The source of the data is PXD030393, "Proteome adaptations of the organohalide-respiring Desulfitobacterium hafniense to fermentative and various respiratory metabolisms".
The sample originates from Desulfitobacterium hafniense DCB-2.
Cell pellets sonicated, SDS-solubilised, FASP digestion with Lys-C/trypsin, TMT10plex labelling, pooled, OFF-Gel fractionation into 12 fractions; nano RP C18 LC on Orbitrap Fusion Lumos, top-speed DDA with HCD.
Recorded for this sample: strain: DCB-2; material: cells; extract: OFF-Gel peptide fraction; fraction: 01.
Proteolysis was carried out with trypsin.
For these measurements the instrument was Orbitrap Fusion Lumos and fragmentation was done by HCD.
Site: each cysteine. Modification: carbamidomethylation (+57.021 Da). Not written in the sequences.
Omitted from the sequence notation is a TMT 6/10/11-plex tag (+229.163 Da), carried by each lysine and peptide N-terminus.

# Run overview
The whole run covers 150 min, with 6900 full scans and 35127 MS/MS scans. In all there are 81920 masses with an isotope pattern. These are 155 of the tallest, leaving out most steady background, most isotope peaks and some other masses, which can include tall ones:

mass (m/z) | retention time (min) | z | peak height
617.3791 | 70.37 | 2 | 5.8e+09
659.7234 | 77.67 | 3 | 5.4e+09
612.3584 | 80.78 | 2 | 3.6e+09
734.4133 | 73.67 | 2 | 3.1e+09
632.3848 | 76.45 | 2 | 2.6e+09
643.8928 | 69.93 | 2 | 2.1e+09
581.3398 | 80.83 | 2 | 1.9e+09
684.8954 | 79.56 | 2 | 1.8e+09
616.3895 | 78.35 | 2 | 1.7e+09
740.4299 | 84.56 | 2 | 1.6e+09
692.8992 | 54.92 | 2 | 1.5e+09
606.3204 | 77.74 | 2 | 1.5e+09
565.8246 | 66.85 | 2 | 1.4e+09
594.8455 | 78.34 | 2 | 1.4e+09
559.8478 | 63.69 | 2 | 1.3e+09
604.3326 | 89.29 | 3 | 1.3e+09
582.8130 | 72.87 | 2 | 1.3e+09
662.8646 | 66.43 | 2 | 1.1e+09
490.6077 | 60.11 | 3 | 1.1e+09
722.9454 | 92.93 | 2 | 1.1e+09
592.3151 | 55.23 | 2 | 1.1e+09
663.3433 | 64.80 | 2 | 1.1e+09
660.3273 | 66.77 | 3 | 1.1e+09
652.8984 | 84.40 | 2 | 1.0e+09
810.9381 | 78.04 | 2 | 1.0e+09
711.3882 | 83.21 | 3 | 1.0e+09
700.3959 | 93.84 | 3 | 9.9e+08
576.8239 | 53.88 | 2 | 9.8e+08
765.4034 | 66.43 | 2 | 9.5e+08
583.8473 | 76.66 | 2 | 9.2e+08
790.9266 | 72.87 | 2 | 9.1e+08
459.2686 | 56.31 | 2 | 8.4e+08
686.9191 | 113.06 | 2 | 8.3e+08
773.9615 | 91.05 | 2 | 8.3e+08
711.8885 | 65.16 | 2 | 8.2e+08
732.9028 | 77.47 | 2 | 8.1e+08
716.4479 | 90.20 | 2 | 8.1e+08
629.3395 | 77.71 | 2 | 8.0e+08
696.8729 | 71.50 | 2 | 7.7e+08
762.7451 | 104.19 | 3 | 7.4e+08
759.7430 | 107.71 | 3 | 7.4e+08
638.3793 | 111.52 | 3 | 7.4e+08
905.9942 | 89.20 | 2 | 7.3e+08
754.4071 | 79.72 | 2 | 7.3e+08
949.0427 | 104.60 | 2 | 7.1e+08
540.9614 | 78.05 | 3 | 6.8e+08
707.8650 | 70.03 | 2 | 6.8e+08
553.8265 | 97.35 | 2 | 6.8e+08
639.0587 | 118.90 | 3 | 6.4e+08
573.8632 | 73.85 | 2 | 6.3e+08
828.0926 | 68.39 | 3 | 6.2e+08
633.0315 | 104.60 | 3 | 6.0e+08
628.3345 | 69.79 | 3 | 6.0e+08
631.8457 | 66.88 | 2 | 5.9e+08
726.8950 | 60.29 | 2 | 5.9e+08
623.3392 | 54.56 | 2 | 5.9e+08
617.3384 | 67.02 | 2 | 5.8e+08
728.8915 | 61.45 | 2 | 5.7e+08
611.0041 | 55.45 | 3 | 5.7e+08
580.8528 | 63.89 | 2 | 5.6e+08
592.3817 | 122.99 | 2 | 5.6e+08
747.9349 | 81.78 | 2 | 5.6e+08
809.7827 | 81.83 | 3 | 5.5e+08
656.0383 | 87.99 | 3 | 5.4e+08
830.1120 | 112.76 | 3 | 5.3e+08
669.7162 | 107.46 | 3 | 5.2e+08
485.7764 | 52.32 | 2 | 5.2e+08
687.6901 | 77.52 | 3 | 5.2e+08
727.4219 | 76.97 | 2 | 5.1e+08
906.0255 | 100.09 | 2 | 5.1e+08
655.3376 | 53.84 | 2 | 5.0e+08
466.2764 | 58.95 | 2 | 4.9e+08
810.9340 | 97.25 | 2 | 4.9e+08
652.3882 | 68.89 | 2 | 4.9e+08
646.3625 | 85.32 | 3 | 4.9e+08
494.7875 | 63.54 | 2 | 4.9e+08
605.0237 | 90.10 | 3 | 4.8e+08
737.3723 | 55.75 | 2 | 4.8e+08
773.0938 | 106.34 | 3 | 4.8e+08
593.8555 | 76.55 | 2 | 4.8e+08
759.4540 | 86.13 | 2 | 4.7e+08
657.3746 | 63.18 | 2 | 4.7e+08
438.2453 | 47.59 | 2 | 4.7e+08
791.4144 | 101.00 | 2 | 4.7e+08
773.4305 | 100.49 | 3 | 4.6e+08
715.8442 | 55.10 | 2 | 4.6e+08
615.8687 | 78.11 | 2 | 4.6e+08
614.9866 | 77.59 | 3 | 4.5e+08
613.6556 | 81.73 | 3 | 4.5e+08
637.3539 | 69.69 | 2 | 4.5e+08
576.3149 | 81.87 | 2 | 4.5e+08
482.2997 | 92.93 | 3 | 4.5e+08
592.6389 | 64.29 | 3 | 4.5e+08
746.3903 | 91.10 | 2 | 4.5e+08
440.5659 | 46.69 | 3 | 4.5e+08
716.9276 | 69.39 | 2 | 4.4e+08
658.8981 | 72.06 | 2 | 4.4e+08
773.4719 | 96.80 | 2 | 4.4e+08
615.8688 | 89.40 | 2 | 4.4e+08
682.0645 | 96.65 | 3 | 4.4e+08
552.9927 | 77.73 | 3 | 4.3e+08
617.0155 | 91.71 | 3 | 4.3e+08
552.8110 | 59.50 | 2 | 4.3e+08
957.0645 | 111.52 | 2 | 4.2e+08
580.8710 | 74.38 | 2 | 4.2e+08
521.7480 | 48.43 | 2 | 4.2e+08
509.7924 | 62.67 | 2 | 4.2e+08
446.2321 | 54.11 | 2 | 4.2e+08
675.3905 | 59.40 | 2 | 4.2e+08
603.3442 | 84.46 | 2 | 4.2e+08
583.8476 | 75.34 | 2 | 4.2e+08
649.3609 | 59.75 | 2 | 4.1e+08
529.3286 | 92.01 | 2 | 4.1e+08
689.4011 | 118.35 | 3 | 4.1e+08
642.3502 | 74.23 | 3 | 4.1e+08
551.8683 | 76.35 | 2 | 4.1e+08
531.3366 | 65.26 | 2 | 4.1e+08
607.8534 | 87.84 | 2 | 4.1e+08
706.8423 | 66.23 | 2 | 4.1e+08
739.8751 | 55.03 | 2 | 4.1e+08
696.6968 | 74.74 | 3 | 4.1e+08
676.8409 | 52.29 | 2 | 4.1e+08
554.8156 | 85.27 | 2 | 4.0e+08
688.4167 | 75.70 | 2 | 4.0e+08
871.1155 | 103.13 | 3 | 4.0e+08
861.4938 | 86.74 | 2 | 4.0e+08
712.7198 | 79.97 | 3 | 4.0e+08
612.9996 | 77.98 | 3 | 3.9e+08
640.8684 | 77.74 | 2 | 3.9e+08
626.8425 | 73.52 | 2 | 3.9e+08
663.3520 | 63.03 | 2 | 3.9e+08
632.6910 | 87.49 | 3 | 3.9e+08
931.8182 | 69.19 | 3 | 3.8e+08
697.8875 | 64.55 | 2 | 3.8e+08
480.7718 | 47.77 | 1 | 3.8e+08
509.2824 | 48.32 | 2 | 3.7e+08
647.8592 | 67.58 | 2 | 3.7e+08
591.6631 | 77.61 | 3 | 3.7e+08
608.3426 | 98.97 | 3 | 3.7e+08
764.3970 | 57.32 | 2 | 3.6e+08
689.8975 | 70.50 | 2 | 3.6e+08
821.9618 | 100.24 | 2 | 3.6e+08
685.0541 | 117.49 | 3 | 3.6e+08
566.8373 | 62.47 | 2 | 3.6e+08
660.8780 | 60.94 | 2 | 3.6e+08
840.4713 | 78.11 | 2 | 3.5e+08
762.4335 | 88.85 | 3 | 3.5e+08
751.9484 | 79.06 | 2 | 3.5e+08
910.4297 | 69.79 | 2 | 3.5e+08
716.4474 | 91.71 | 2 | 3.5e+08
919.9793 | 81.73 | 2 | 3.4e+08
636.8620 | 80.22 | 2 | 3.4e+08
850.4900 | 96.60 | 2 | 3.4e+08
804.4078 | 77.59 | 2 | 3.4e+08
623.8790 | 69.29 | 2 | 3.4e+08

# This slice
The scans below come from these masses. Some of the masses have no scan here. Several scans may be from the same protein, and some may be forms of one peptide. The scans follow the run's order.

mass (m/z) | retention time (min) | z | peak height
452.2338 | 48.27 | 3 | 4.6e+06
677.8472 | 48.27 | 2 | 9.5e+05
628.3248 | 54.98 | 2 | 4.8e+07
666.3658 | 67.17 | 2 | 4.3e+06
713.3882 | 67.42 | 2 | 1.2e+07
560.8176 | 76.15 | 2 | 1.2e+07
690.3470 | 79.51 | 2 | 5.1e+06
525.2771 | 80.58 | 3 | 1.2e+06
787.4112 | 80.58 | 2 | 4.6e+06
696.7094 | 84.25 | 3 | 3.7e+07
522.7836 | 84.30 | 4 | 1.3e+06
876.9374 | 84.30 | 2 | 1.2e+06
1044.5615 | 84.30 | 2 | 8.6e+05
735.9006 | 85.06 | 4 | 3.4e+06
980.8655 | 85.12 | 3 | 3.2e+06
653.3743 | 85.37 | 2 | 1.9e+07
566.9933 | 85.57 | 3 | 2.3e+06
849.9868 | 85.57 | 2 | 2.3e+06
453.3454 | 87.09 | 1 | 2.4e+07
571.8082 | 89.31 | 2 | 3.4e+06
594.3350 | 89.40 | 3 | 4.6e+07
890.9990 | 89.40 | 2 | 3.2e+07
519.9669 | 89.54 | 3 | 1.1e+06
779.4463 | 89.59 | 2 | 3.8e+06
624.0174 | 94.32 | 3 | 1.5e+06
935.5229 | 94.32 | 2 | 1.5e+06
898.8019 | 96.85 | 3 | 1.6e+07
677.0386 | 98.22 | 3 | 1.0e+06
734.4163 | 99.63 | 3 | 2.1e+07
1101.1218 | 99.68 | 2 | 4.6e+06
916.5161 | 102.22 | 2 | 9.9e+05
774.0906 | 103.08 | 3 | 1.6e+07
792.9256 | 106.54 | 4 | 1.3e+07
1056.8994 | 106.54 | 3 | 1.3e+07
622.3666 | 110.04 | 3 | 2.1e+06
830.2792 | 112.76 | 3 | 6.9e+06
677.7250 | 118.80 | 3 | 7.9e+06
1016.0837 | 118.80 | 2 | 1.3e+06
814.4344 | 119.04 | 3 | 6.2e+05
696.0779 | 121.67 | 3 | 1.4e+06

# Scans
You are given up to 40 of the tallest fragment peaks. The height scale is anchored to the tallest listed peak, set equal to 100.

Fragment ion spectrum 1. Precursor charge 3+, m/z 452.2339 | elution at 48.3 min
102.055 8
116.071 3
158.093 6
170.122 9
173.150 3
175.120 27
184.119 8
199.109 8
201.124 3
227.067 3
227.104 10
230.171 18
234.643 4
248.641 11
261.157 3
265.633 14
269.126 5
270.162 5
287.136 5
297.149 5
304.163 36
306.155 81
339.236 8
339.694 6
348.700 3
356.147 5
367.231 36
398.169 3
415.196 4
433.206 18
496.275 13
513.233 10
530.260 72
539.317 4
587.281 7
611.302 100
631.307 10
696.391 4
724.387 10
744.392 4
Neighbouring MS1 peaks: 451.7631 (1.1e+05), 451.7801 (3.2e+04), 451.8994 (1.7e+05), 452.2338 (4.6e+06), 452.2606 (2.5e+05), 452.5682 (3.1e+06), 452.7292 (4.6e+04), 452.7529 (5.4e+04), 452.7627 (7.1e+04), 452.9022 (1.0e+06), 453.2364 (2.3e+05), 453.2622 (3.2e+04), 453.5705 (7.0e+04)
Call: HEDLTPEER 0.99
Fragment matches:
mz,ion
102.055,immonium E
158.093,y1-NH3
175.120,y1
184.119,b1^2
199.109,int TP
227.104,int PE
230.171,tag ion
248.641,b2^2
265.633,y4^2
287.136,y2-NH3
297.149,b3-H2O^2
304.163,y2
306.155,b3^2
339.236,a1
356.147,int PEE
367.231,b1
415.196,y3-H2O
433.206,y3
496.275,b2
513.233,y4-NH3
530.260,y4
611.302,b3
631.307,y5
696.391,a4
724.387,b4
744.392,y6

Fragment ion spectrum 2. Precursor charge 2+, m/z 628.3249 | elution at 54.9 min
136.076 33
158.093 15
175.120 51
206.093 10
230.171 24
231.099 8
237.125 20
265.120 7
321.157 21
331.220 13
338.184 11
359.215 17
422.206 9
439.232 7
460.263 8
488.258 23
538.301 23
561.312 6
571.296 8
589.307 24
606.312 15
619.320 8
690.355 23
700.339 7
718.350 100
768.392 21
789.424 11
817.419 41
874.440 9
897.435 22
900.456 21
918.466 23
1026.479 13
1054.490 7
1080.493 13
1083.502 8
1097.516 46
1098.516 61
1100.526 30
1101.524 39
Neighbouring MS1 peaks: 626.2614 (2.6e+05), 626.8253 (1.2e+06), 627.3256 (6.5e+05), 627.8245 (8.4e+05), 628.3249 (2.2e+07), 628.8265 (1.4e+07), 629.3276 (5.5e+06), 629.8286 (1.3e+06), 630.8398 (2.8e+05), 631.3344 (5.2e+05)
Call: EETEVTYR 0.99
Fragment matches:
mz,ion
136.076,immonium Y
158.093,y1-NH3
175.120,y1
230.171,tag ion
231.099,int ET
237.125,int TY-CO
265.120,int TY
321.157,y2-NH3
331.220,a1
338.184,y2
359.215,b1
422.206,y3-NH3
439.232,y3
460.263,a2
488.258,b2
538.301,y4
561.312,a3
571.296,b3-H2O
589.307,b3
619.320,precursor-H2O^2
690.355,a4
700.339,b4-H2O
718.350,b4
768.392,y6
789.424,a5
817.419,b5
897.435,y7
900.456,b6-H2O
918.466,b6

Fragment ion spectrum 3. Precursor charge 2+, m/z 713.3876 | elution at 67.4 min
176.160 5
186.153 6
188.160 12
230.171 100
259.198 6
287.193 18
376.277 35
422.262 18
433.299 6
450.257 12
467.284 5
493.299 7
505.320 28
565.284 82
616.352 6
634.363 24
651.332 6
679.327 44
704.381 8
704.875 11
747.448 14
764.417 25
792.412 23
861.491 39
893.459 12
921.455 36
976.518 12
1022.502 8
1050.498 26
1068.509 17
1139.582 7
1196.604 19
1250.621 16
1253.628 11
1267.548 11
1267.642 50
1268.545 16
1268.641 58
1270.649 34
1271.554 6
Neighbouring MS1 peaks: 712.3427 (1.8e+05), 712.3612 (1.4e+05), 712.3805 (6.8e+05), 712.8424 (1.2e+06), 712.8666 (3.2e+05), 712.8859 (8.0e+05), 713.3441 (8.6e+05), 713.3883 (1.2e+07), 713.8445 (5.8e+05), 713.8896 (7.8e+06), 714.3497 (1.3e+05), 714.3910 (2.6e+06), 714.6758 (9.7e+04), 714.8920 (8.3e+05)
Call: GYDNLEEK 0.99
Fragment matches:
mz,ion
230.171,tag ion
259.198,a1
287.193,b1
376.277,y1
422.262,a2
450.257,b2
505.320,y2
565.284,b3
616.352,y3-H2O
634.363,y3
651.332,a4
679.327,b4
704.381,precursor-H2O^2
704.875,precursor-NH3^2
747.448,y4
764.417,a5
792.412,b5
861.491,y5
893.459,a6
921.455,b6
976.518,y6
1022.502,a7
1050.498,b7
1139.582,y7

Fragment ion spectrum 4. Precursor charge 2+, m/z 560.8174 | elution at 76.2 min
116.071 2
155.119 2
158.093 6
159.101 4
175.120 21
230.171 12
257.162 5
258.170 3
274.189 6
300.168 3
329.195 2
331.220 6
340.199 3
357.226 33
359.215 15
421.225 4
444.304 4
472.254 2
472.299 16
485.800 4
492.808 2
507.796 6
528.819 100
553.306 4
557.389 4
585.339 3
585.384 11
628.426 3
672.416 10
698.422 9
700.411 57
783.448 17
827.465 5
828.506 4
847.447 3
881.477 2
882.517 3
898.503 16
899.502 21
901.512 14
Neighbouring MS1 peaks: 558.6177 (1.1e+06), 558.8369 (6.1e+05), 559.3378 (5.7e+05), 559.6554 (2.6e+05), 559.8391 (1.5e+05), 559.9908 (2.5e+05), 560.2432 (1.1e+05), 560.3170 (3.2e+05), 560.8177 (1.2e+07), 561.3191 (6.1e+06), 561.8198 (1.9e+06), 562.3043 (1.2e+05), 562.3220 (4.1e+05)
Call: ELLDM[Oxidation]VR 0.99
Fragment matches:
mz,ion
158.093,y1-NH3
175.120,y1
230.171,tag ion
257.162,y2-NH3
274.189,y2
331.220,a1
357.226,y3-CH4SO
359.215,b1
421.225,y3
444.304,a2
472.254,y4-CH4SO
472.299,b2
528.819,precursor-CH4SO^2
557.389,a3
585.339,y5-CH4SO
585.384,b3
672.416,a4
698.422,y6-CH4SO
700.411,b4
783.448,b5-CH4SO
847.447,b5
882.517,b6-CH4SO

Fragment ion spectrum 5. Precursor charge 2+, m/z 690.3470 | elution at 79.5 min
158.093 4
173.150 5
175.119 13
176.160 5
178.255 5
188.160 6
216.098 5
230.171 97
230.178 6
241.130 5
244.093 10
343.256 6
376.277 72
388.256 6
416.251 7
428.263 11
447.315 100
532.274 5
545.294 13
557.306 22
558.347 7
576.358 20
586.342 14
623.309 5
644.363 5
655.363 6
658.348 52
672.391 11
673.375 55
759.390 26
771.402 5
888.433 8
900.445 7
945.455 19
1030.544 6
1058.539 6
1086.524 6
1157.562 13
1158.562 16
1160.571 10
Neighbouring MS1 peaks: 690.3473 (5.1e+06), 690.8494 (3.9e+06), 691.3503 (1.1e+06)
Call: WEVDEGLM[Oxidation]R 0.99
Fragment matches:
mz,ion
158.093,y1-NH3
175.119,y1
230.171,tag ion
388.256,a1
416.251,b1
428.263,y4-CH4SO
545.294,b2
557.306,y5-CH4SO
644.363,b3
658.348,precursor-CH4SO^2
759.390,b4
771.402,y7-CH4SO
888.433,b5
900.445,y8-CH4SO
945.455,b6
1030.544,a7
1058.539,b7

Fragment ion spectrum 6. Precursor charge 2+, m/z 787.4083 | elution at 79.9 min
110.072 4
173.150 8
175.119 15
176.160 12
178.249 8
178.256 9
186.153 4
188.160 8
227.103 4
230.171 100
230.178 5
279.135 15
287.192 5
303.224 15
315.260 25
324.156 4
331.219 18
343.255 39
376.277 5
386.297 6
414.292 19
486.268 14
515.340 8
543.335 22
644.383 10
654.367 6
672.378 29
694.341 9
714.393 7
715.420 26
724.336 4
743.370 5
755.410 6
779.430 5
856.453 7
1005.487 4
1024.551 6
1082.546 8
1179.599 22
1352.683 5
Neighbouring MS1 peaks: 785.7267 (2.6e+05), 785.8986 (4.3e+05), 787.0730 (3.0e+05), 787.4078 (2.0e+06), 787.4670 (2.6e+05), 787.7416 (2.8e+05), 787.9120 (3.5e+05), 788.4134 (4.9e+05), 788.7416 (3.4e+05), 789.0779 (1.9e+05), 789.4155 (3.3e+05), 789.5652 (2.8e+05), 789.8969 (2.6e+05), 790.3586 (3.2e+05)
Call: TPPELAADIM[Oxidation]DR 0.90
Fragment matches:
mz,ion
175.119,y1
230.171,tag ion
303.224,a1
331.219,b1
486.268,y4-CH4SO
654.367,b4
743.370,y7-CH4SO
755.410,precursor-CH4SO^2
856.453,y8-CH4SO
1024.551,b8
1082.546,y10-CH4SO
1179.599,y11-CH4SO

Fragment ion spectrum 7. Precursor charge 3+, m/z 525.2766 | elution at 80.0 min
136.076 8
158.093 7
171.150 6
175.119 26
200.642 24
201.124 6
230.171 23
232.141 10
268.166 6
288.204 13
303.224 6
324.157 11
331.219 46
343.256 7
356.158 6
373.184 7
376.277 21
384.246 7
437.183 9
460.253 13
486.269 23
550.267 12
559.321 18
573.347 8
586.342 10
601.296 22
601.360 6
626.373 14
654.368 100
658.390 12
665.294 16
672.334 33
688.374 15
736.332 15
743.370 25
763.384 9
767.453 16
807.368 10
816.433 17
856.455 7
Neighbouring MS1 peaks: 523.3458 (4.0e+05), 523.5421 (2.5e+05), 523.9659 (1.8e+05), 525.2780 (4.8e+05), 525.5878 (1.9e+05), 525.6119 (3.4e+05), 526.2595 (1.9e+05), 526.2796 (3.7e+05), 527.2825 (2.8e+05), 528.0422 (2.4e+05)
Same neutral mass as scan 6, at another charge and at about the same time. The peaks in common include that scan's b1, b4 and y1.
Call: TPPELAADIM[Oxidation]DR 0.99
Fragment matches:
mz,ion
158.093,y1-NH3
175.119,y1
230.171,tag ion
303.224,a1
324.157,int PPE
331.219,b1
373.184,y3-CH4SO
437.183,y3
486.269,y4-CH4SO
550.267,y4
601.296,y5-CH4SO
626.373,a4
654.368,b4
665.294,y5
672.334,y6-CH4SO
736.332,y6
743.370,y7-CH4SO
767.453,b5
807.368,y7
856.455,y8-CH4SO

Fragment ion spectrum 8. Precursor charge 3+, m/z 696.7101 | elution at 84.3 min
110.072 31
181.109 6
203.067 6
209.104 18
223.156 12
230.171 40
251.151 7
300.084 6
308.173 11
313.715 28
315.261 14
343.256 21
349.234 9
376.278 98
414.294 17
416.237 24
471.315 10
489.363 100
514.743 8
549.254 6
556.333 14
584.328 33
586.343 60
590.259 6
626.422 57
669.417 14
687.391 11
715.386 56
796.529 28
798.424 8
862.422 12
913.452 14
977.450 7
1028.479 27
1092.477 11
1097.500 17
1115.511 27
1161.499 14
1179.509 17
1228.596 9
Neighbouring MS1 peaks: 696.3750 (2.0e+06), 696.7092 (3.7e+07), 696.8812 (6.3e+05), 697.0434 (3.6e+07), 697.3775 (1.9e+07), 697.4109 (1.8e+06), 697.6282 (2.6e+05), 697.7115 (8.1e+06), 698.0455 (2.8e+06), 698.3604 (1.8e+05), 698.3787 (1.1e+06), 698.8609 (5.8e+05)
Call: IAGDEM[Oxidation]DDSIVAHIK 0.99
Fragment matches:
mz,ion
110.072,immonium H
181.109,int AH-CO
203.067,int DS
209.104,int AH
223.156,int HI-CO
230.171,tag ion
251.151,int HI
308.173,int VAH
313.715,y3^2
315.261,a1
343.256,b1
349.234,y4^2
376.278,y1
414.294,b2
471.315,b3
489.363,y2
586.343,b4
626.422,y3
687.391,a5
715.386,b5
796.529,y5
798.424,b6-CH4SO
862.422,b6
913.452,b7-CH4SO
977.450,b7
1028.479,b8-CH4SO
1092.477,b8
1115.511,b9-CH4SO
1161.499,b9-H2O
1179.509,b9
1228.596,b10-CH4SO

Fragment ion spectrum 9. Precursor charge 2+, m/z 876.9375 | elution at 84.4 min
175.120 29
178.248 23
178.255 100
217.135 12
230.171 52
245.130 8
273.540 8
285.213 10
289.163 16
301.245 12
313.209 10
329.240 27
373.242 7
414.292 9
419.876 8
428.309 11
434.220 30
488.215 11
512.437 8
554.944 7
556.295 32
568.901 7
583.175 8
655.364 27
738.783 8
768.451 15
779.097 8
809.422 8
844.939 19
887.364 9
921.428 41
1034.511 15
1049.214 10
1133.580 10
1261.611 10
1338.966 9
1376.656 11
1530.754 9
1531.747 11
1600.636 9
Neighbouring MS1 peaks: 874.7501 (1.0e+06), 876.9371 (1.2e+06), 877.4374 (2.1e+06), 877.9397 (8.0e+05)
Call: M[Oxidation]NEVIPFQDCVR 0.90
Fragment matches:
mz,ion
175.120,y1
230.171,tag ion
434.220,y3
488.215,int PFQD
556.295,b3-CH4SO
655.364,b4-CH4SO
768.451,b5-CH4SO
844.939,precursor-CH4SO^2
921.428,y7
1034.511,y8
1133.580,y9
1376.656,y11

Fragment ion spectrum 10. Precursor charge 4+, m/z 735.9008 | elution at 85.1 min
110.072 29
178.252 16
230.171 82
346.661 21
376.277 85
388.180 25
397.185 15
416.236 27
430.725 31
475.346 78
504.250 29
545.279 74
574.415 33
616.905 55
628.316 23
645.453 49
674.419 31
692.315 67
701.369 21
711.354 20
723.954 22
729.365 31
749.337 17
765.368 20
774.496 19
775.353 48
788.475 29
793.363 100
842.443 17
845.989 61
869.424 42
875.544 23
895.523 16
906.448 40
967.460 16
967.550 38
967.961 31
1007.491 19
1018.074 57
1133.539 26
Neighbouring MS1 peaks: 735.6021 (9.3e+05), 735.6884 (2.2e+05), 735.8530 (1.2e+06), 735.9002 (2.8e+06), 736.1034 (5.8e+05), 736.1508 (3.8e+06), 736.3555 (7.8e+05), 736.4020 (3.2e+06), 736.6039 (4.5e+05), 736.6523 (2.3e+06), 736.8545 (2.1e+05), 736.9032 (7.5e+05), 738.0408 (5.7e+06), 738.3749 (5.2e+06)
Call: GEEM[Oxidation]TITGSVDEVDKTEAVVK 0.99
Fragment matches:
mz,ion
230.171,tag ion
376.277,y1
416.236,b2
475.346,y2
545.279,b3
574.415,y3
616.905,y7^2
628.316,b4-CH4SO
645.453,y4
674.419,y8^2
692.315,b4
723.954,y9^2
729.365,b5-CH4SO
765.368,a5
774.496,y5
775.353,b5-H2O
788.475,y10^2
793.363,b5
845.989,y11^2
875.544,y6
895.523,y12^2
906.448,b6
967.550,y14^2
1007.491,b7
1018.074,y15^2
1133.539,b9-H2O

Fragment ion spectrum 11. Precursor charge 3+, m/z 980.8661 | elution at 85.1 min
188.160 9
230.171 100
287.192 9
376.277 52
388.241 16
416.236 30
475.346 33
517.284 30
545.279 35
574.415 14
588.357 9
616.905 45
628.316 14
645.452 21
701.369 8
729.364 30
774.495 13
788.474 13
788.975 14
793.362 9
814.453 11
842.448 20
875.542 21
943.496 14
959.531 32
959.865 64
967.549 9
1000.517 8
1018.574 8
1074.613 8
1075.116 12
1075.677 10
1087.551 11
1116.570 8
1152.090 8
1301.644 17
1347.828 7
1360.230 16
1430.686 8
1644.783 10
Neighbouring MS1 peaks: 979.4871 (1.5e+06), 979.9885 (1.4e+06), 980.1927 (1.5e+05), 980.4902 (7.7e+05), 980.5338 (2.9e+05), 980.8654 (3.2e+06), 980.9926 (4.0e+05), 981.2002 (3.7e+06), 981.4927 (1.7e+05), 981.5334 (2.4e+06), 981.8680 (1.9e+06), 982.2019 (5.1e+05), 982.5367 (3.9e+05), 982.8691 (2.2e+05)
Same neutral mass as scan 10, at another charge and at about the same time. Shared peaks include scan 10's y2, y3, y4, y5, y6, y7^2, y10^2 and y14^2.
Call: GEEM[Oxidation]TITGSVDEVDKTEAVVK 0.99
Fragment matches:
mz,ion
230.171,tag ion
287.192,b1
376.277,y1
388.241,a2
416.236,b2
475.346,y2
517.284,a3
545.279,b3
574.415,y3
588.357,int KTE
616.905,y7^2
628.316,b4-CH4SO
645.452,y4
729.364,b5-CH4SO
774.495,y5
788.474,y10^2
788.975,y10^2 isotope
793.362,b5
842.448,b6-CH4SO
875.542,y6
943.496,b7-CH4SO
959.531,precursor-CH4SO^3
959.865,precursor-CH4SO^3 isotope
967.549,y14^2
1000.517,b8-CH4SO
1074.613,y16^2
1075.116,y16^2 isotope
1087.551,b9-CH4SO
1301.644,b11-CH4SO
1347.828,y8
1430.686,b12-CH4SO
1644.783,b14-CH4SO

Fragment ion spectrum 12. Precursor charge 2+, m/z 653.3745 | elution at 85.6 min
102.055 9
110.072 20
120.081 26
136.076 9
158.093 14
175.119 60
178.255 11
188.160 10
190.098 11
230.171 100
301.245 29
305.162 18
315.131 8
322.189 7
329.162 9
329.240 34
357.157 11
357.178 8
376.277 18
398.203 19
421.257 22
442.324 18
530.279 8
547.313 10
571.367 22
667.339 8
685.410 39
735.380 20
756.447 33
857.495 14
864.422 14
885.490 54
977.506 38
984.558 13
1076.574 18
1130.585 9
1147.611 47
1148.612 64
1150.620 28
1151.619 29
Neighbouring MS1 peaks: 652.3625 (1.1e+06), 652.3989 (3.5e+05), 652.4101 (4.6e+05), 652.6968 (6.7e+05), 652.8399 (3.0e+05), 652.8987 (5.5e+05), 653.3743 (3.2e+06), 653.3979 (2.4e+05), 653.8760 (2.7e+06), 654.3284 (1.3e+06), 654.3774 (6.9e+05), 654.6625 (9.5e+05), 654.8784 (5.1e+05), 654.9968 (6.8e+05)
Call: VLENAEVFR 0.99
Fragment matches:
mz,ion
102.055,immonium E
120.081,immonium F
158.093,y1-NH3
175.119,y1
230.171,tag ion
301.245,a1
305.162,y2-NH3
315.131,int ENA
322.189,y2
329.240,b1
357.178,int LEN
421.257,y3
442.324,b2
571.367,b3
685.410,b4
735.380,y6
756.447,b5
857.495,a6
864.422,y7
885.490,b6
977.506,y8
984.558,b7

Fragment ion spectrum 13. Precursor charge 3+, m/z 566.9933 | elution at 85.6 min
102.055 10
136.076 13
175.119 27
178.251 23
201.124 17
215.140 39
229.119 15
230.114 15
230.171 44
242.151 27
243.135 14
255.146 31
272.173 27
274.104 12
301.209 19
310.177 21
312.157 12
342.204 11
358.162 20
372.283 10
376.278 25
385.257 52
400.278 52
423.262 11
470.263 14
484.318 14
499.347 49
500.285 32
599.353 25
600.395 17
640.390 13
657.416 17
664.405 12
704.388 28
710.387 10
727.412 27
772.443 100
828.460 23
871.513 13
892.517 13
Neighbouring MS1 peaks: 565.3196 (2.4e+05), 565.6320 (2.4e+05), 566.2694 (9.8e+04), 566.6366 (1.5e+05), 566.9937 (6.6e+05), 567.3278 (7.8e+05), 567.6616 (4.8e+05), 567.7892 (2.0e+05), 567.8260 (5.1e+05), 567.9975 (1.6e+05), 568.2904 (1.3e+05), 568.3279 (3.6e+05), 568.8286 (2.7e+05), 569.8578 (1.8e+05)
Call: AVVTGDVTQVDLPR 0.99
Fragment matches:
mz,ion
175.119,y1
201.124,int VT
229.119,int DL
230.114,int TQ
230.171,tag ion
255.146,y2-NH3
272.173,y2
274.104,int TGD
301.209,b1
372.283,a2
385.257,y3
400.278,b2
499.347,b3
500.285,y4
599.353,y5
600.395,b4
657.416,b5
710.387,y6-NH3
727.412,y6
772.443,b6
828.460,y7
871.513,b7

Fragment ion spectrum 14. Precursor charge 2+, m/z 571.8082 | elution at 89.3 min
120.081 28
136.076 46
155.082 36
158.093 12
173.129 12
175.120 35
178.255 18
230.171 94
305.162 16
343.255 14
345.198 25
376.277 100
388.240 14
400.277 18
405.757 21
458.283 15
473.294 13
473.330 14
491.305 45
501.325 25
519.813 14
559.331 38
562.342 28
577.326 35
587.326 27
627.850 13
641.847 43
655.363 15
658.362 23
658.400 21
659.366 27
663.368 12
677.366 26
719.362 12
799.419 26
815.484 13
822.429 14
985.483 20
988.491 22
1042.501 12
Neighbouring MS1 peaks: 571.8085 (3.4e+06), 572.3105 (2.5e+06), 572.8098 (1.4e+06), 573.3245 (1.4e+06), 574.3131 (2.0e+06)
Call: DLEAYFR 0.60
Fragment matches:
mz,ion
120.081,immonium F
136.076,immonium Y
158.093,y1-NH3
175.120,y1
230.171,tag ion
305.162,y2-NH3
345.198,b1
458.283,b2
559.331,a3
587.326,b3
658.362,b4

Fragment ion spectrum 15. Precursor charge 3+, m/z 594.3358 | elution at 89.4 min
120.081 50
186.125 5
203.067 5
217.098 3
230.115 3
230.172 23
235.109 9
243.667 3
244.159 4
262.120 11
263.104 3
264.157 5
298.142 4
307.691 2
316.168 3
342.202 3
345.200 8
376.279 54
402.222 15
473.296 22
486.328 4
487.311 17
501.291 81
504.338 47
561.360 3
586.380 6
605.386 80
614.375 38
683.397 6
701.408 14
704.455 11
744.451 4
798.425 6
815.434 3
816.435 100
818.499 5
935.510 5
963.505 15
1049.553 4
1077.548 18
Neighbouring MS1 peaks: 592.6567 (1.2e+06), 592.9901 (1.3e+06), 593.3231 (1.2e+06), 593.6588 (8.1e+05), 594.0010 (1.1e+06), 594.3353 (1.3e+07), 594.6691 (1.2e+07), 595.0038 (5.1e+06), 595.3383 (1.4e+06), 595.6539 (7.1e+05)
Call: DGVISDFNVTQK 0.99
Fragment matches:
mz,ion
120.081,immonium F
203.067,int SD
230.115,int TQ
230.172,tag ion
235.109,int DF-CO
244.159,y2-NH3^2
262.120,int FN
263.104,int DF
345.200,b1
376.279,y1
402.222,b2
473.296,a3
486.328,y2-H2O
487.311,y2-NH3
501.291,b3
504.338,y2
586.380,a4
605.386,y3
614.375,b4
683.397,b5-H2O
701.408,b5
704.455,y4
798.425,b6-H2O
816.435,b6
818.499,y5
935.510,a7
963.505,b7
1049.553,a8
1077.548,b8

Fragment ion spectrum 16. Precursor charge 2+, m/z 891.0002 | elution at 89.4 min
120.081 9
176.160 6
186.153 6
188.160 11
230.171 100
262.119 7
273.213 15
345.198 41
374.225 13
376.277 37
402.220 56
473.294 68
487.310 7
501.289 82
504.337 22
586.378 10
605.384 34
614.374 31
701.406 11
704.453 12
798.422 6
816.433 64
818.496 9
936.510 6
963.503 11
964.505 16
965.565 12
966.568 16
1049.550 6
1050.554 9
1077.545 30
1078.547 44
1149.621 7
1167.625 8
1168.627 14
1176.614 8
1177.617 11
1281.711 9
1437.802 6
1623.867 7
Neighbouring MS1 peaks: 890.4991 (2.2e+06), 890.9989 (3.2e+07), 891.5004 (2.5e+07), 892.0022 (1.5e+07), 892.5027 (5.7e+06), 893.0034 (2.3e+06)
The same neutral mass as scan 15, at another charge and at about the same time. Recurring here: that scan's b6, b7, b8, y1, y2, y3, y4 and y5.
Call: DGVISDFNVTQK 0.99
Fragment matches:
mz,ion
120.081,immonium F
230.171,tag ion
262.119,int FN
345.198,b1
374.225,a2
376.277,y1
402.220,b2
473.294,a3
487.310,y2-NH3
501.289,b3
504.337,y2
586.378,a4
605.384,y3
614.374,b4
701.406,b5
704.453,y4
798.422,b6-H2O
816.433,b6
818.496,y5
963.503,b7
965.565,y6
1049.550,a8
1077.545,b8
1149.621,y8-H2O
1167.625,y8
1176.614,b9
1177.617,b9 isotope

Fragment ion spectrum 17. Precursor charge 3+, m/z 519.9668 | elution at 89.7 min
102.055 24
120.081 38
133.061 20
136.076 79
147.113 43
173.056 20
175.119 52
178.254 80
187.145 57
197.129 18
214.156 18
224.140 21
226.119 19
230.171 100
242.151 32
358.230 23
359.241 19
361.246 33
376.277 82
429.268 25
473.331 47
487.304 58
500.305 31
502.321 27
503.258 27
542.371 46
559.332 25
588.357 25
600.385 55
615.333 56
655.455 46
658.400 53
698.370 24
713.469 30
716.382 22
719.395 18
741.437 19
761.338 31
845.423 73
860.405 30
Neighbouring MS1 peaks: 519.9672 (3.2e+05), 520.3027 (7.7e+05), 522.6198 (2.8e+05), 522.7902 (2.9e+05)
Call: QAADTELLQAIR 0.99
Fragment matches:
mz,ion
102.055,immonium E
175.119,y1
230.171,tag ion
358.230,b1
359.241,y3
429.268,b2
487.304,y4
500.305,b3
600.385,y5
615.333,b4
698.370,b5-H2O
713.469,y6
716.382,b5
845.423,b6

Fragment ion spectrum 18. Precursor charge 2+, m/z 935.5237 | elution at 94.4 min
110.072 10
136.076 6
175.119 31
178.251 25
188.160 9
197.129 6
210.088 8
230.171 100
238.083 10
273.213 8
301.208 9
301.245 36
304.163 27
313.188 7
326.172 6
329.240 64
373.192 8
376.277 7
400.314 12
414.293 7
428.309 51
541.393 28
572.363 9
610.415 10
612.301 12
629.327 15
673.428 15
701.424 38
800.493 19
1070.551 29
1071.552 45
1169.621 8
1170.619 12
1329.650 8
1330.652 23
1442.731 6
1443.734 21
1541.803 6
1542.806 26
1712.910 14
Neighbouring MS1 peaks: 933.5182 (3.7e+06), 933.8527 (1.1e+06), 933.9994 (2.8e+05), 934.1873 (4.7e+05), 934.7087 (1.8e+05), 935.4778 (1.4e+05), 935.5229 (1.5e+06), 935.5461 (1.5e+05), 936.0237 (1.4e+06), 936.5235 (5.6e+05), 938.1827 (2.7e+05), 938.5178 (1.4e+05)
Call: VVICVPSGVTPVEER 0.99
Fragment matches:
mz,ion
175.119,y1
197.129,int VP
230.171,tag ion
301.245,a1
304.163,y2
326.172,int PVE
329.240,b1
373.192,int VIC
400.314,a2
428.309,b2
541.393,b3
612.301,y5-NH3
629.327,y5
673.428,a4
701.424,b4
800.493,b5
1070.551,y10
1169.621,y11
1170.619,y11 isotope
1329.650,y12
1442.731,y13
1541.803,y14

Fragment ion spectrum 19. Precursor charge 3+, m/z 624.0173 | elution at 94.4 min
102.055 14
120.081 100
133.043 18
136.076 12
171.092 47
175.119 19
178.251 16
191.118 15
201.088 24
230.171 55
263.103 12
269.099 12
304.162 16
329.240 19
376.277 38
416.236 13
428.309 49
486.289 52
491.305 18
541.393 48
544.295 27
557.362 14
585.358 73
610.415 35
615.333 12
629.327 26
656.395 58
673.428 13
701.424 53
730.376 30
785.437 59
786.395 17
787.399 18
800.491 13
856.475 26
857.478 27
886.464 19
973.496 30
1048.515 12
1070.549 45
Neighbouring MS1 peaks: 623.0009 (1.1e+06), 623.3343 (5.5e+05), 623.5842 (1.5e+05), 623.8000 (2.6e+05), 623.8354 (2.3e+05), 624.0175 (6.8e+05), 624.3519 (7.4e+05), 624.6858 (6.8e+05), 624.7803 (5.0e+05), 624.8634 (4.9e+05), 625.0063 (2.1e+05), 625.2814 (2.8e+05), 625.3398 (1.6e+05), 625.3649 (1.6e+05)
The same neutral mass as scan 18, in a different charge state and at about the same time. Recurring here: that scan's b2, b3, b4, b5, y1, y2, y5 and y10.
Call: VVICVPSGVTPVEER 0.99
Fragment matches:
mz,ion
102.055,immonium E
133.043,immonium C(cam)
175.119,y1
230.171,tag ion
304.162,y2
329.240,b1
428.309,b2
541.393,b3
629.327,y5
673.428,a4
701.424,b4
730.376,y6
800.491,b5
886.464,y8
973.496,y9
1070.549,y10

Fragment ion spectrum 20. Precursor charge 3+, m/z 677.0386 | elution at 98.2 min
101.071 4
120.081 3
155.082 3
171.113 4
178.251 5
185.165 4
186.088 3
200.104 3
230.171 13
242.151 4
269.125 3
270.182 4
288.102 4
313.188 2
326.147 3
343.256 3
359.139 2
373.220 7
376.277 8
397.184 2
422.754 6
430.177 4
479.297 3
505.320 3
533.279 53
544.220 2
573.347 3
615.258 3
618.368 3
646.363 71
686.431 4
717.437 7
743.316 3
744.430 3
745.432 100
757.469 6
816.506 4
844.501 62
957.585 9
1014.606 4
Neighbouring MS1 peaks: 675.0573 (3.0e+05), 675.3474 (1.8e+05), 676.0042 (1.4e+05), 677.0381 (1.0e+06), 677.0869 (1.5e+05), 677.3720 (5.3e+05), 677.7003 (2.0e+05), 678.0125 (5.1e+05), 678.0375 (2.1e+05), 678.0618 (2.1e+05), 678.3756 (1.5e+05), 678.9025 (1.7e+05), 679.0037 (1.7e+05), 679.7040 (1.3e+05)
Call: ITELAVTDTGFEM[Oxidation]K 0.90
Fragment matches:
mz,ion
120.081,immonium F
230.171,tag ion
343.256,b1
376.277,y1
573.347,b3
686.431,b4
757.469,b5
957.585,b7

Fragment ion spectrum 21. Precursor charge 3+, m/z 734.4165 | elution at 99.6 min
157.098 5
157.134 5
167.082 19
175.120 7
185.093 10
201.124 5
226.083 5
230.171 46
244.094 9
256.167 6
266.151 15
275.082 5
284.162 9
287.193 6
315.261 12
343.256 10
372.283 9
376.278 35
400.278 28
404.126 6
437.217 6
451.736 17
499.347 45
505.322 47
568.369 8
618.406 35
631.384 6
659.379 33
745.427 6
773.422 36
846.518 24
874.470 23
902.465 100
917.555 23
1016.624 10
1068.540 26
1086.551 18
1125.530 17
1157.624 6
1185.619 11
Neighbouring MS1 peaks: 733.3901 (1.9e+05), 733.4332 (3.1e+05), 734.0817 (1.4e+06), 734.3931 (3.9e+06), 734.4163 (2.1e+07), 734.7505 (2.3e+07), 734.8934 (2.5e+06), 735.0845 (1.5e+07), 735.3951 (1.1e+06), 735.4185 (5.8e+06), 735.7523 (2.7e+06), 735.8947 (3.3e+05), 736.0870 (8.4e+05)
Call: GIVCNEPSVVAIDIEK 0.99
Fragment matches:
mz,ion
157.098,int PS-CO
167.082,int PS-H2O
185.093,int PS
226.083,int NE-H2O
230.171,tag ion
244.094,int NE
266.151,int PSV-H2O
275.082,int CN
284.162,int PSV
287.193,b1
372.283,a2
376.278,y1
400.278,b2
404.126,int CNE
499.347,b3
505.322,y2
618.406,y3
631.384,a4
659.379,b4
745.427,a5
773.422,b5
846.518,y5
874.470,a6
902.465,b6
917.555,y6
1016.624,y7
1068.540,b8-H2O
1086.551,b8
1157.624,a9
1185.619,b9

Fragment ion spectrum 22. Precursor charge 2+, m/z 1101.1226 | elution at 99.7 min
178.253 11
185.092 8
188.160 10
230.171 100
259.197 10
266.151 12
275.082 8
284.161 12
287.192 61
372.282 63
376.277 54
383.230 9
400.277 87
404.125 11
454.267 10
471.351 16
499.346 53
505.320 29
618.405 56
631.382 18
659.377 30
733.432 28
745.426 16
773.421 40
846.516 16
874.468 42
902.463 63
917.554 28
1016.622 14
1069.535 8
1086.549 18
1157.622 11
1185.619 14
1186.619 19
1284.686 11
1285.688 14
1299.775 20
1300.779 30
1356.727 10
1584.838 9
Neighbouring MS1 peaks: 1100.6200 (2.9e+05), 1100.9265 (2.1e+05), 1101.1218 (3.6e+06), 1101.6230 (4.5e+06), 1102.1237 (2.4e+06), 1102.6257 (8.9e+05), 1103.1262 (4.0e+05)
Same neutral mass as scan 21, at another charge and at about the same time. The peaks in common include scan 21's b8, b9, y1, y2, y3, y5, y6 and y7.
Call: GIVCNEPSVVAIDIEK 0.99
Fragment matches:
mz,ion
185.092,int PS
230.171,tag ion
259.197,a1
266.151,int PSV-H2O
275.082,int CN
284.161,int PSV
287.192,b1
372.282,a2
376.277,y1
383.230,int PSVV
400.277,b2
404.125,int CNE
454.267,int PSVVA
471.351,a3
499.346,b3
505.320,y2
618.405,y3
631.382,a4
659.377,b4
733.432,y4
745.426,a5
773.421,b5
846.516,y5
874.468,a6
902.463,b6
917.554,y6
1016.622,y7
1086.549,b8
1157.622,a9
1185.619,b9
1186.619,b9 isotope
1284.686,b10
1285.688,b10 isotope
1299.775,y10
1300.779,y10 isotope

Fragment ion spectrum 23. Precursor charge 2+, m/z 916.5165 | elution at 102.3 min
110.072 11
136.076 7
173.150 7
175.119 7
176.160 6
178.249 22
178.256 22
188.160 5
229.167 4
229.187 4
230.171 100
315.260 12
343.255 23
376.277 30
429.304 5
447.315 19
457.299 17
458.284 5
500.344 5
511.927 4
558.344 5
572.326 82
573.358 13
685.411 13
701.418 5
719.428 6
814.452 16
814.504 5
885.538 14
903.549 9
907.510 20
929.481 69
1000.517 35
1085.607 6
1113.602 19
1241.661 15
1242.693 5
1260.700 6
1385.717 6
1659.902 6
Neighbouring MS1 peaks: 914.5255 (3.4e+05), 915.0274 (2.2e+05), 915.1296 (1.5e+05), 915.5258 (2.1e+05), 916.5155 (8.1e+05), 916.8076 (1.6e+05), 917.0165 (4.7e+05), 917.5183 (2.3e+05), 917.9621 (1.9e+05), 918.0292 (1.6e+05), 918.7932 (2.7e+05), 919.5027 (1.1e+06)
Call: no confident match

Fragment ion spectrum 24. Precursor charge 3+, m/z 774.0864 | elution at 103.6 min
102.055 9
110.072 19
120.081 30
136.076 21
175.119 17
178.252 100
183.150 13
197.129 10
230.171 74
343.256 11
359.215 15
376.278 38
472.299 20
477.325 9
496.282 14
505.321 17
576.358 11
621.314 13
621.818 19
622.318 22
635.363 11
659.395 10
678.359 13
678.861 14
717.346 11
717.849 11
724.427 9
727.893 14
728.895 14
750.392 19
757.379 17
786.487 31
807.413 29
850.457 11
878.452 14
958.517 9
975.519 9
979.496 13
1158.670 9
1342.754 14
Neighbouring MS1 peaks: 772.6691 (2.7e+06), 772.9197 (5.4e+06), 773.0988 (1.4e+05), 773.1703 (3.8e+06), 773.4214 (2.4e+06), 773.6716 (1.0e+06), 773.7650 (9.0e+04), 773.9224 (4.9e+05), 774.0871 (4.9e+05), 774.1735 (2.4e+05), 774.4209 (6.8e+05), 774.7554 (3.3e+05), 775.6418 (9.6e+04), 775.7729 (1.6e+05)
Call: EIYDGATPSGNSISALNLIR 0.90
Fragment matches:
mz,ion
102.055,immonium E
136.076,immonium Y
175.119,y1
230.171,tag ion
359.215,b1
472.299,b2
635.363,b3
750.392,b4
786.487,y7
807.413,b5
850.457,a6
878.452,b6
979.496,b7

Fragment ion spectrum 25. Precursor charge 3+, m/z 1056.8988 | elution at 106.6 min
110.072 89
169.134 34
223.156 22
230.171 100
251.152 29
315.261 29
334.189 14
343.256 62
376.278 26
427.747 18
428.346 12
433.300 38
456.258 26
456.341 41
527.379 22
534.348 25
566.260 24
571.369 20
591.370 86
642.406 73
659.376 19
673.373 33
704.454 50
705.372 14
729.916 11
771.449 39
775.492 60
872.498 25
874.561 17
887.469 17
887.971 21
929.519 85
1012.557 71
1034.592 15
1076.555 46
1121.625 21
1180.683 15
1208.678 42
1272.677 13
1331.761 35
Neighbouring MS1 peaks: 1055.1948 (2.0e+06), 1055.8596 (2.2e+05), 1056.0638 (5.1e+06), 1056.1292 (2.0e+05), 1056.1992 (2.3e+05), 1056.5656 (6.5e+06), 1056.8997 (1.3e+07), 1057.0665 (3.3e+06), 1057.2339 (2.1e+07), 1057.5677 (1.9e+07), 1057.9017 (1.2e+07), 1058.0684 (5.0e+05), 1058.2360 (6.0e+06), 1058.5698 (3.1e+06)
Call: LIADETGM[Oxidation]PVHLAEDPLSCVALGTGK 0.99
Fragment matches:
mz,ion
110.072,immonium H
223.156,int HL-CO
230.171,tag ion
251.152,int HL
315.261,a1
334.189,int PVH
343.256,b1
376.278,y1
428.346,a2
433.300,y2
456.341,b2
527.379,b3
534.348,y3
591.370,y4
642.406,b4
704.454,y5
705.372,b11^2
771.449,b5
775.492,y6
872.498,b6
874.561,y7
929.519,b7
1012.557,b8-CH4SO
1034.592,y8
1076.555,b8
1121.625,y9
1208.678,b10-CH4SO
1272.677,b10
1331.761,y11

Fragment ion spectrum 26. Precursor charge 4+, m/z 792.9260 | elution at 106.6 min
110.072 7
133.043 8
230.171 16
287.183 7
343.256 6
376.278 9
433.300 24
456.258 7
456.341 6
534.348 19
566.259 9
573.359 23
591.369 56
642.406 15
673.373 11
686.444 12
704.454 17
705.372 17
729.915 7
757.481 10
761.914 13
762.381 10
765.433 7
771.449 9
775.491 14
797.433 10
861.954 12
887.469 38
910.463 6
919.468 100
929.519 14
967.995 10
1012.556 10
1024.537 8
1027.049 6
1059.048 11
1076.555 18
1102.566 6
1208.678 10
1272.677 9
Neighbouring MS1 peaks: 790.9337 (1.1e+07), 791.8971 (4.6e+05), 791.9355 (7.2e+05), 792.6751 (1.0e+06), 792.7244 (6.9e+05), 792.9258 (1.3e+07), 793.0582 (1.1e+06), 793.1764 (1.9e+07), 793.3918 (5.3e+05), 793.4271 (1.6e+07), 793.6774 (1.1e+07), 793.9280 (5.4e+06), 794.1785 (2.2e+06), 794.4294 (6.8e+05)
Same neutral mass as scan 25, in a different charge state and at about the same time. Recurring here: that scan's b10, b11^2, y1, y2, y3, y4, y5 and y6.
Call: LIADETGM[Oxidation]PVHLAEDPLSCVALGTGK 0.99
Fragment matches:
mz,ion
110.072,immonium H
133.043,immonium C(cam)
230.171,tag ion
287.183,y4-H2O^2
343.256,b1
376.278,y1
433.300,y2
456.341,b2
534.348,y3
573.359,y4-H2O
591.369,y4
642.406,b4
686.444,y5-H2O
704.454,y5
705.372,b11^2
757.481,y6-H2O
761.914,b12^2
771.449,b5
775.491,y6
797.433,b13^2
861.954,b14^2
910.463,b15-H2O^2
919.468,b15^2
929.519,b7
967.995,b16^2
1012.556,b8-CH4SO
1024.537,b17^2
1059.048,b18-H2O^2
1076.555,b8
1208.678,b10-CH4SO
1272.677,b10

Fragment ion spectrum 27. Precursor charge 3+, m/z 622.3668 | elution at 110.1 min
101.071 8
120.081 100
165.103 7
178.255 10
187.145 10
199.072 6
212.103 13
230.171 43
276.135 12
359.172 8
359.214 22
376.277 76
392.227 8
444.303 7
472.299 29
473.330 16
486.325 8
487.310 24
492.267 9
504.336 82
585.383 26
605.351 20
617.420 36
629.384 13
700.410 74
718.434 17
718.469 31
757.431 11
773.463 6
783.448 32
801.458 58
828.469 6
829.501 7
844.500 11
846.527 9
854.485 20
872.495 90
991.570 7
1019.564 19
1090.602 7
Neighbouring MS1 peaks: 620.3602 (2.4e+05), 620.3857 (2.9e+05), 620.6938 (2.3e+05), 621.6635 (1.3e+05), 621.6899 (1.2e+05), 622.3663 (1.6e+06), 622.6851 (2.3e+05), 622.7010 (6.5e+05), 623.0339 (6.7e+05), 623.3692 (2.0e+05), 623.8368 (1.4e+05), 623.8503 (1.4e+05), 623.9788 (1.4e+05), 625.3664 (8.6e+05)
Call: EILDTAFQTLQK 0.99
Fragment matches:
mz,ion
101.071,immonium Q
120.081,immonium F
230.171,tag ion
276.135,int FQ
359.214,b1
376.277,y1
444.303,a2
472.299,b2
486.325,y2-H2O
487.310,y2-NH3
504.336,y2
585.383,b3
617.420,y3
700.410,b4
718.469,y4
773.463,a5
783.448,b5-H2O
801.458,b5
829.501,y5-NH3
844.500,a6
846.527,y5
854.485,b6-H2O
872.495,b6
991.570,a7
1019.564,b7

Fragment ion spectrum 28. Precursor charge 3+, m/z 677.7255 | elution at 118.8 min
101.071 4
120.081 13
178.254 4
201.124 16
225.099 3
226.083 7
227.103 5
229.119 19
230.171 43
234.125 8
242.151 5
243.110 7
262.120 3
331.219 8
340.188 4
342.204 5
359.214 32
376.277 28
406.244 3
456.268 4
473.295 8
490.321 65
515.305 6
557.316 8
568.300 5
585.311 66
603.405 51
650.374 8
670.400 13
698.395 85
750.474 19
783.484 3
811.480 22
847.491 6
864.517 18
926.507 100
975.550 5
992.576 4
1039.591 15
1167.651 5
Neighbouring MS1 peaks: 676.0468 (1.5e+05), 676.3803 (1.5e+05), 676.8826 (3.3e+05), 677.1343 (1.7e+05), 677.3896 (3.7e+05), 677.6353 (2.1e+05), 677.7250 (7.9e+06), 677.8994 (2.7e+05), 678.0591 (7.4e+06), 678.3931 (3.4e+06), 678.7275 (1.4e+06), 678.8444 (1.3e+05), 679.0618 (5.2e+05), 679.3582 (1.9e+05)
Call: EPEIIDLQNFLNK 0.99
Fragment matches:
mz,ion
101.071,immonium Q
120.081,immonium F
201.124,int ID-CO
227.103,int PE
229.119,int ID
230.171,tag ion
234.125,int NF-CO
242.151,int LQ
243.110,int QN
262.120,int NF
331.219,a1
340.188,int PEI
342.204,int IID
359.214,b1
376.277,y1
456.268,b2
473.295,y2-NH3
490.321,y2
557.316,a3
568.300,int PEIID
585.311,b3
603.405,y3
670.400,a4
698.395,b4
750.474,y4
783.484,a5
811.480,b5
847.491,y5-NH3
864.517,y5
926.507,b6
975.550,y6-NH3
992.576,y6
1039.591,b7
1167.651,b8

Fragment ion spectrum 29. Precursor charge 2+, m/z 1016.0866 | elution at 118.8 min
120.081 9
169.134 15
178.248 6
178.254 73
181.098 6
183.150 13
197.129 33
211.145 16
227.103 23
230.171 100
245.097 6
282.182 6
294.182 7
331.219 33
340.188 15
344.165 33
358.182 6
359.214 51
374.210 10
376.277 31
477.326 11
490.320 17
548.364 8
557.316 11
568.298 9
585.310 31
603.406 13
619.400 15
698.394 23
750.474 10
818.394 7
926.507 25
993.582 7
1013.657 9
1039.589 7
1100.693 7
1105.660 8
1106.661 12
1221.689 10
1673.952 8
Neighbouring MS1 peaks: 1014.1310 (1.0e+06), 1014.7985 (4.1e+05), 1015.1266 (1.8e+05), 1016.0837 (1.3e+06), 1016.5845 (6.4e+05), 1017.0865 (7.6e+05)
The same neutral mass as scan 28, at another charge and at about the same time. Recurring here: that scan's b3, b4, b6, b7, y1, y2, y3 and y4.
Call: EPEIIDLQNFLNK 0.99
Fragment matches:
mz,ion
120.081,immonium F
230.171,tag ion
331.219,a1
340.188,int PEI
359.214,b1
376.277,y1
490.320,y2
557.316,a3
568.298,int PEIID
585.310,b3
603.406,y3
698.394,b4
750.474,y4
926.507,b6
1039.589,b7
1105.660,y7

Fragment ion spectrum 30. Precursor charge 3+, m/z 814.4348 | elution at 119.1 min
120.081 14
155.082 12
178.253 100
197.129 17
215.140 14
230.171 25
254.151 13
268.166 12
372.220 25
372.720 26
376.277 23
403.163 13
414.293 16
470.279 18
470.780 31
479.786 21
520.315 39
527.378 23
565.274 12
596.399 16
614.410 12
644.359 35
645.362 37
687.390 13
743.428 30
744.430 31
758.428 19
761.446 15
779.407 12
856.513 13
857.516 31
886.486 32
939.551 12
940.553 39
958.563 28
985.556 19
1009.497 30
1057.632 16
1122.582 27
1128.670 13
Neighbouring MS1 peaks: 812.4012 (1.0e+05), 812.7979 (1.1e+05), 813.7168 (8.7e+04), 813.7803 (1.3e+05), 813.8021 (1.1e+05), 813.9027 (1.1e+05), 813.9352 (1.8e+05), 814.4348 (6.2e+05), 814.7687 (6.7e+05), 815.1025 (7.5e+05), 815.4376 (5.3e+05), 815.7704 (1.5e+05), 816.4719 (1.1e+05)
Call: ALLSM[Oxidation]AEGTSIITETIFENR 0.90
Fragment matches:
mz,ion
120.081,immonium F
230.171,tag ion
414.293,b2
527.378,b3
565.274,y4
596.399,b4-H2O
614.410,b4
743.428,b5-H2O
761.446,b5
779.407,y6
1009.497,y8
1122.582,y9

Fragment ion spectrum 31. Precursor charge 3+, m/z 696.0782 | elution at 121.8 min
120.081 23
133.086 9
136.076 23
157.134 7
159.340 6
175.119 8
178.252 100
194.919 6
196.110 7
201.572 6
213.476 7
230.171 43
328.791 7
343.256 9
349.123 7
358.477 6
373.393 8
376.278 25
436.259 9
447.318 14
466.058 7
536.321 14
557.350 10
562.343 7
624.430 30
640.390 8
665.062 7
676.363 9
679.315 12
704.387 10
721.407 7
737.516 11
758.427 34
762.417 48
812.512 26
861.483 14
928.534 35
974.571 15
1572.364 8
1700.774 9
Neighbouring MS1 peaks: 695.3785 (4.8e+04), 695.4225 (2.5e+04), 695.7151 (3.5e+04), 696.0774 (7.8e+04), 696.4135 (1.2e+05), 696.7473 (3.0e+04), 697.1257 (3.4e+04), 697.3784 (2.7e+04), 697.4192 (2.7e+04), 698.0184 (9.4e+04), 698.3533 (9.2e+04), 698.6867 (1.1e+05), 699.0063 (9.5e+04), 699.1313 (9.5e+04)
Call: LVDSNLGIAIVPETFIR 0.99
Fragment matches:
mz,ion
120.081,immonium F
175.119,y1
230.171,tag ion
343.256,b1
536.321,y4
557.350,b3
758.427,b5
762.417,y6
861.483,y7
928.534,b7
974.571,y8

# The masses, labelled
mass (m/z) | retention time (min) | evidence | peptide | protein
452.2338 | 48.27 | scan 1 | HEDLTPEER | TIGR02678 family protein (B8FRF6)
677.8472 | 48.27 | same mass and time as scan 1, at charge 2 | HEDLTPEER | TIGR02678 family protein (B8FRF6)
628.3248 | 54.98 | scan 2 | EETEVTYR | rnc
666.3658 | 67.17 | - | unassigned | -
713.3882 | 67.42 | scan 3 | GYDNLEEK | murA
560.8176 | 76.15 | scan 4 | ELLDM[Oxidation]VR | PhoH-like protein (B8FUL5)
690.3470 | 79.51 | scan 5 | WEVDEGLM[Oxidation]R | murA
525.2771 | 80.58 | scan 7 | TPPELAADIM[Oxidation]DR | mreB
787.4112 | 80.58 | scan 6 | TPPELAADIM[Oxidation]DR | mreB
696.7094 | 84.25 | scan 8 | IAGDEM[Oxidation]DDSIVAHIK | mreB
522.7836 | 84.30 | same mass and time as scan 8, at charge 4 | IAGDEM[Oxidation]DDSIVAHIK | mreB
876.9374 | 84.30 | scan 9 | M[Oxidation]NEVIPFQDCVR | TIGR02678 family protein (B8FRF6)
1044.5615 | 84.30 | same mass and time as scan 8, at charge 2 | IAGDEM[Oxidation]DDSIVAHIK | mreB
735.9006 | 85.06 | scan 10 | GEEM[Oxidation]TITGSVDEVDKTEAVVK | PhoH-like protein (B8FUL5)
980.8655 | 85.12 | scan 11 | GEEM[Oxidation]TITGSVDEVDKTEAVVK | PhoH-like protein (B8FUL5)
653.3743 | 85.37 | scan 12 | VLENAEVFR | mreB
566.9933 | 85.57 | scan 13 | AVVTGDVTQVDLPR | PhoH-like protein (B8FUL5)
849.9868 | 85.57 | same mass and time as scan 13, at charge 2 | AVVTGDVTQVDLPR | PhoH-like protein (B8FUL5)
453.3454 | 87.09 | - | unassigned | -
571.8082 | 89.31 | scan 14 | DLEAYFR (uncertain) | TIGR02678 family protein (B8FRF6), if the peptide is right
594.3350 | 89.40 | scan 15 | DGVISDFNVTQK | mreB
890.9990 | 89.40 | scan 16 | DGVISDFNVTQK | mreB
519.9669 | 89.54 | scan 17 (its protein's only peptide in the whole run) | QAADTELLQAIR | Stage 0 sporulation protein A homolog (B8G172) (rests on one peptide)
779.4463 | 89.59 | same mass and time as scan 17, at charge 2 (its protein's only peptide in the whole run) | QAADTELLQAIR | Stage 0 sporulation protein A homolog (B8G172) (rests on one peptide)
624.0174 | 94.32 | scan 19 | VVICVPSGVTPVEER | mreB
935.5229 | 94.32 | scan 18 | VVICVPSGVTPVEER | mreB
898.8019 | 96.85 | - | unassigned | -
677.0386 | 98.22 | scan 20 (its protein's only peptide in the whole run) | ITELAVTDTGFEM[Oxidation]K | Helix-turn-helix type 11 domain protein (B8FW42) (rests on one peptide)
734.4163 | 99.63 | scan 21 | GIVCNEPSVVAIDIEK | mreB
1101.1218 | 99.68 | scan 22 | GIVCNEPSVVAIDIEK | mreB
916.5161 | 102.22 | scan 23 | unassigned | -
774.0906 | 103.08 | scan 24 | EIYDGATPSGNSISALNLIR | Spermatogenesis-associated protein 20-like TRX domain-containing protein (B8G2K3)
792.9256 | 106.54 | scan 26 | LIADETGM[Oxidation]PVHLAEDPLSCVALGTGK | mreB
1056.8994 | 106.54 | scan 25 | LIADETGM[Oxidation]PVHLAEDPLSCVALGTGK | mreB
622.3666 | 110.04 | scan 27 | EILDTAFQTLQK | Spermatogenesis-associated protein 20-like TRX domain-containing protein (B8G2K3)
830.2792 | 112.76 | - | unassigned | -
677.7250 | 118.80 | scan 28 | EPEIIDLQNFLNK | murA
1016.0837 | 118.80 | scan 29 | EPEIIDLQNFLNK | murA
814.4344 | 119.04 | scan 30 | ALLSM[Oxidation]AEGTSIITETIFENR | murA
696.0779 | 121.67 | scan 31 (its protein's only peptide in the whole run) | LVDSNLGIAIVPETFIR | Transcriptional regulator, LysR family (B8FV40) (rests on one peptide)

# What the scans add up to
- Scans 1 and 9: 2 peptides of TIGR02678 family protein (Dhaf_2034, B8FRF6). These scans cover residues 1-12 and 221-229 of its 384 residues. Scan 14 may belong here too.
- Scans 3, 5, 28, 29 and 30: 4 peptides of UDP-N-acetylglucosamine 1-carboxyvinyltransferase (murA, B8FT54). These scans cover residues 83-91, 190-202, 313-332 and 399-406 of its 419 residues.
- Scans 4, 10, 11 and 13: 3 peptides of PhoH-like protein (Dhaf_4280, B8FUL5). These scans cover residues 41-68 and 257-270 of its 323 residues.
- Scans 6, 7, 8, 12, 15, 16, 18, 19, 21, 22, 25 and 26: 7 peptides of Cell shape-determining protein MreB (mreB, B8FVF4). These scans cover residues 24-39, 68-79, 100-114, 179-193, 268-279 and 296-330 of its 338 residues.
- Scans 24 and 27: 2 peptides of Spermatogenesis-associated protein 20-like TRX domain-containing protein (Dhaf_3335, B8G2K3). These scans cover residues 195-206 and 554-573 of its 699 residues.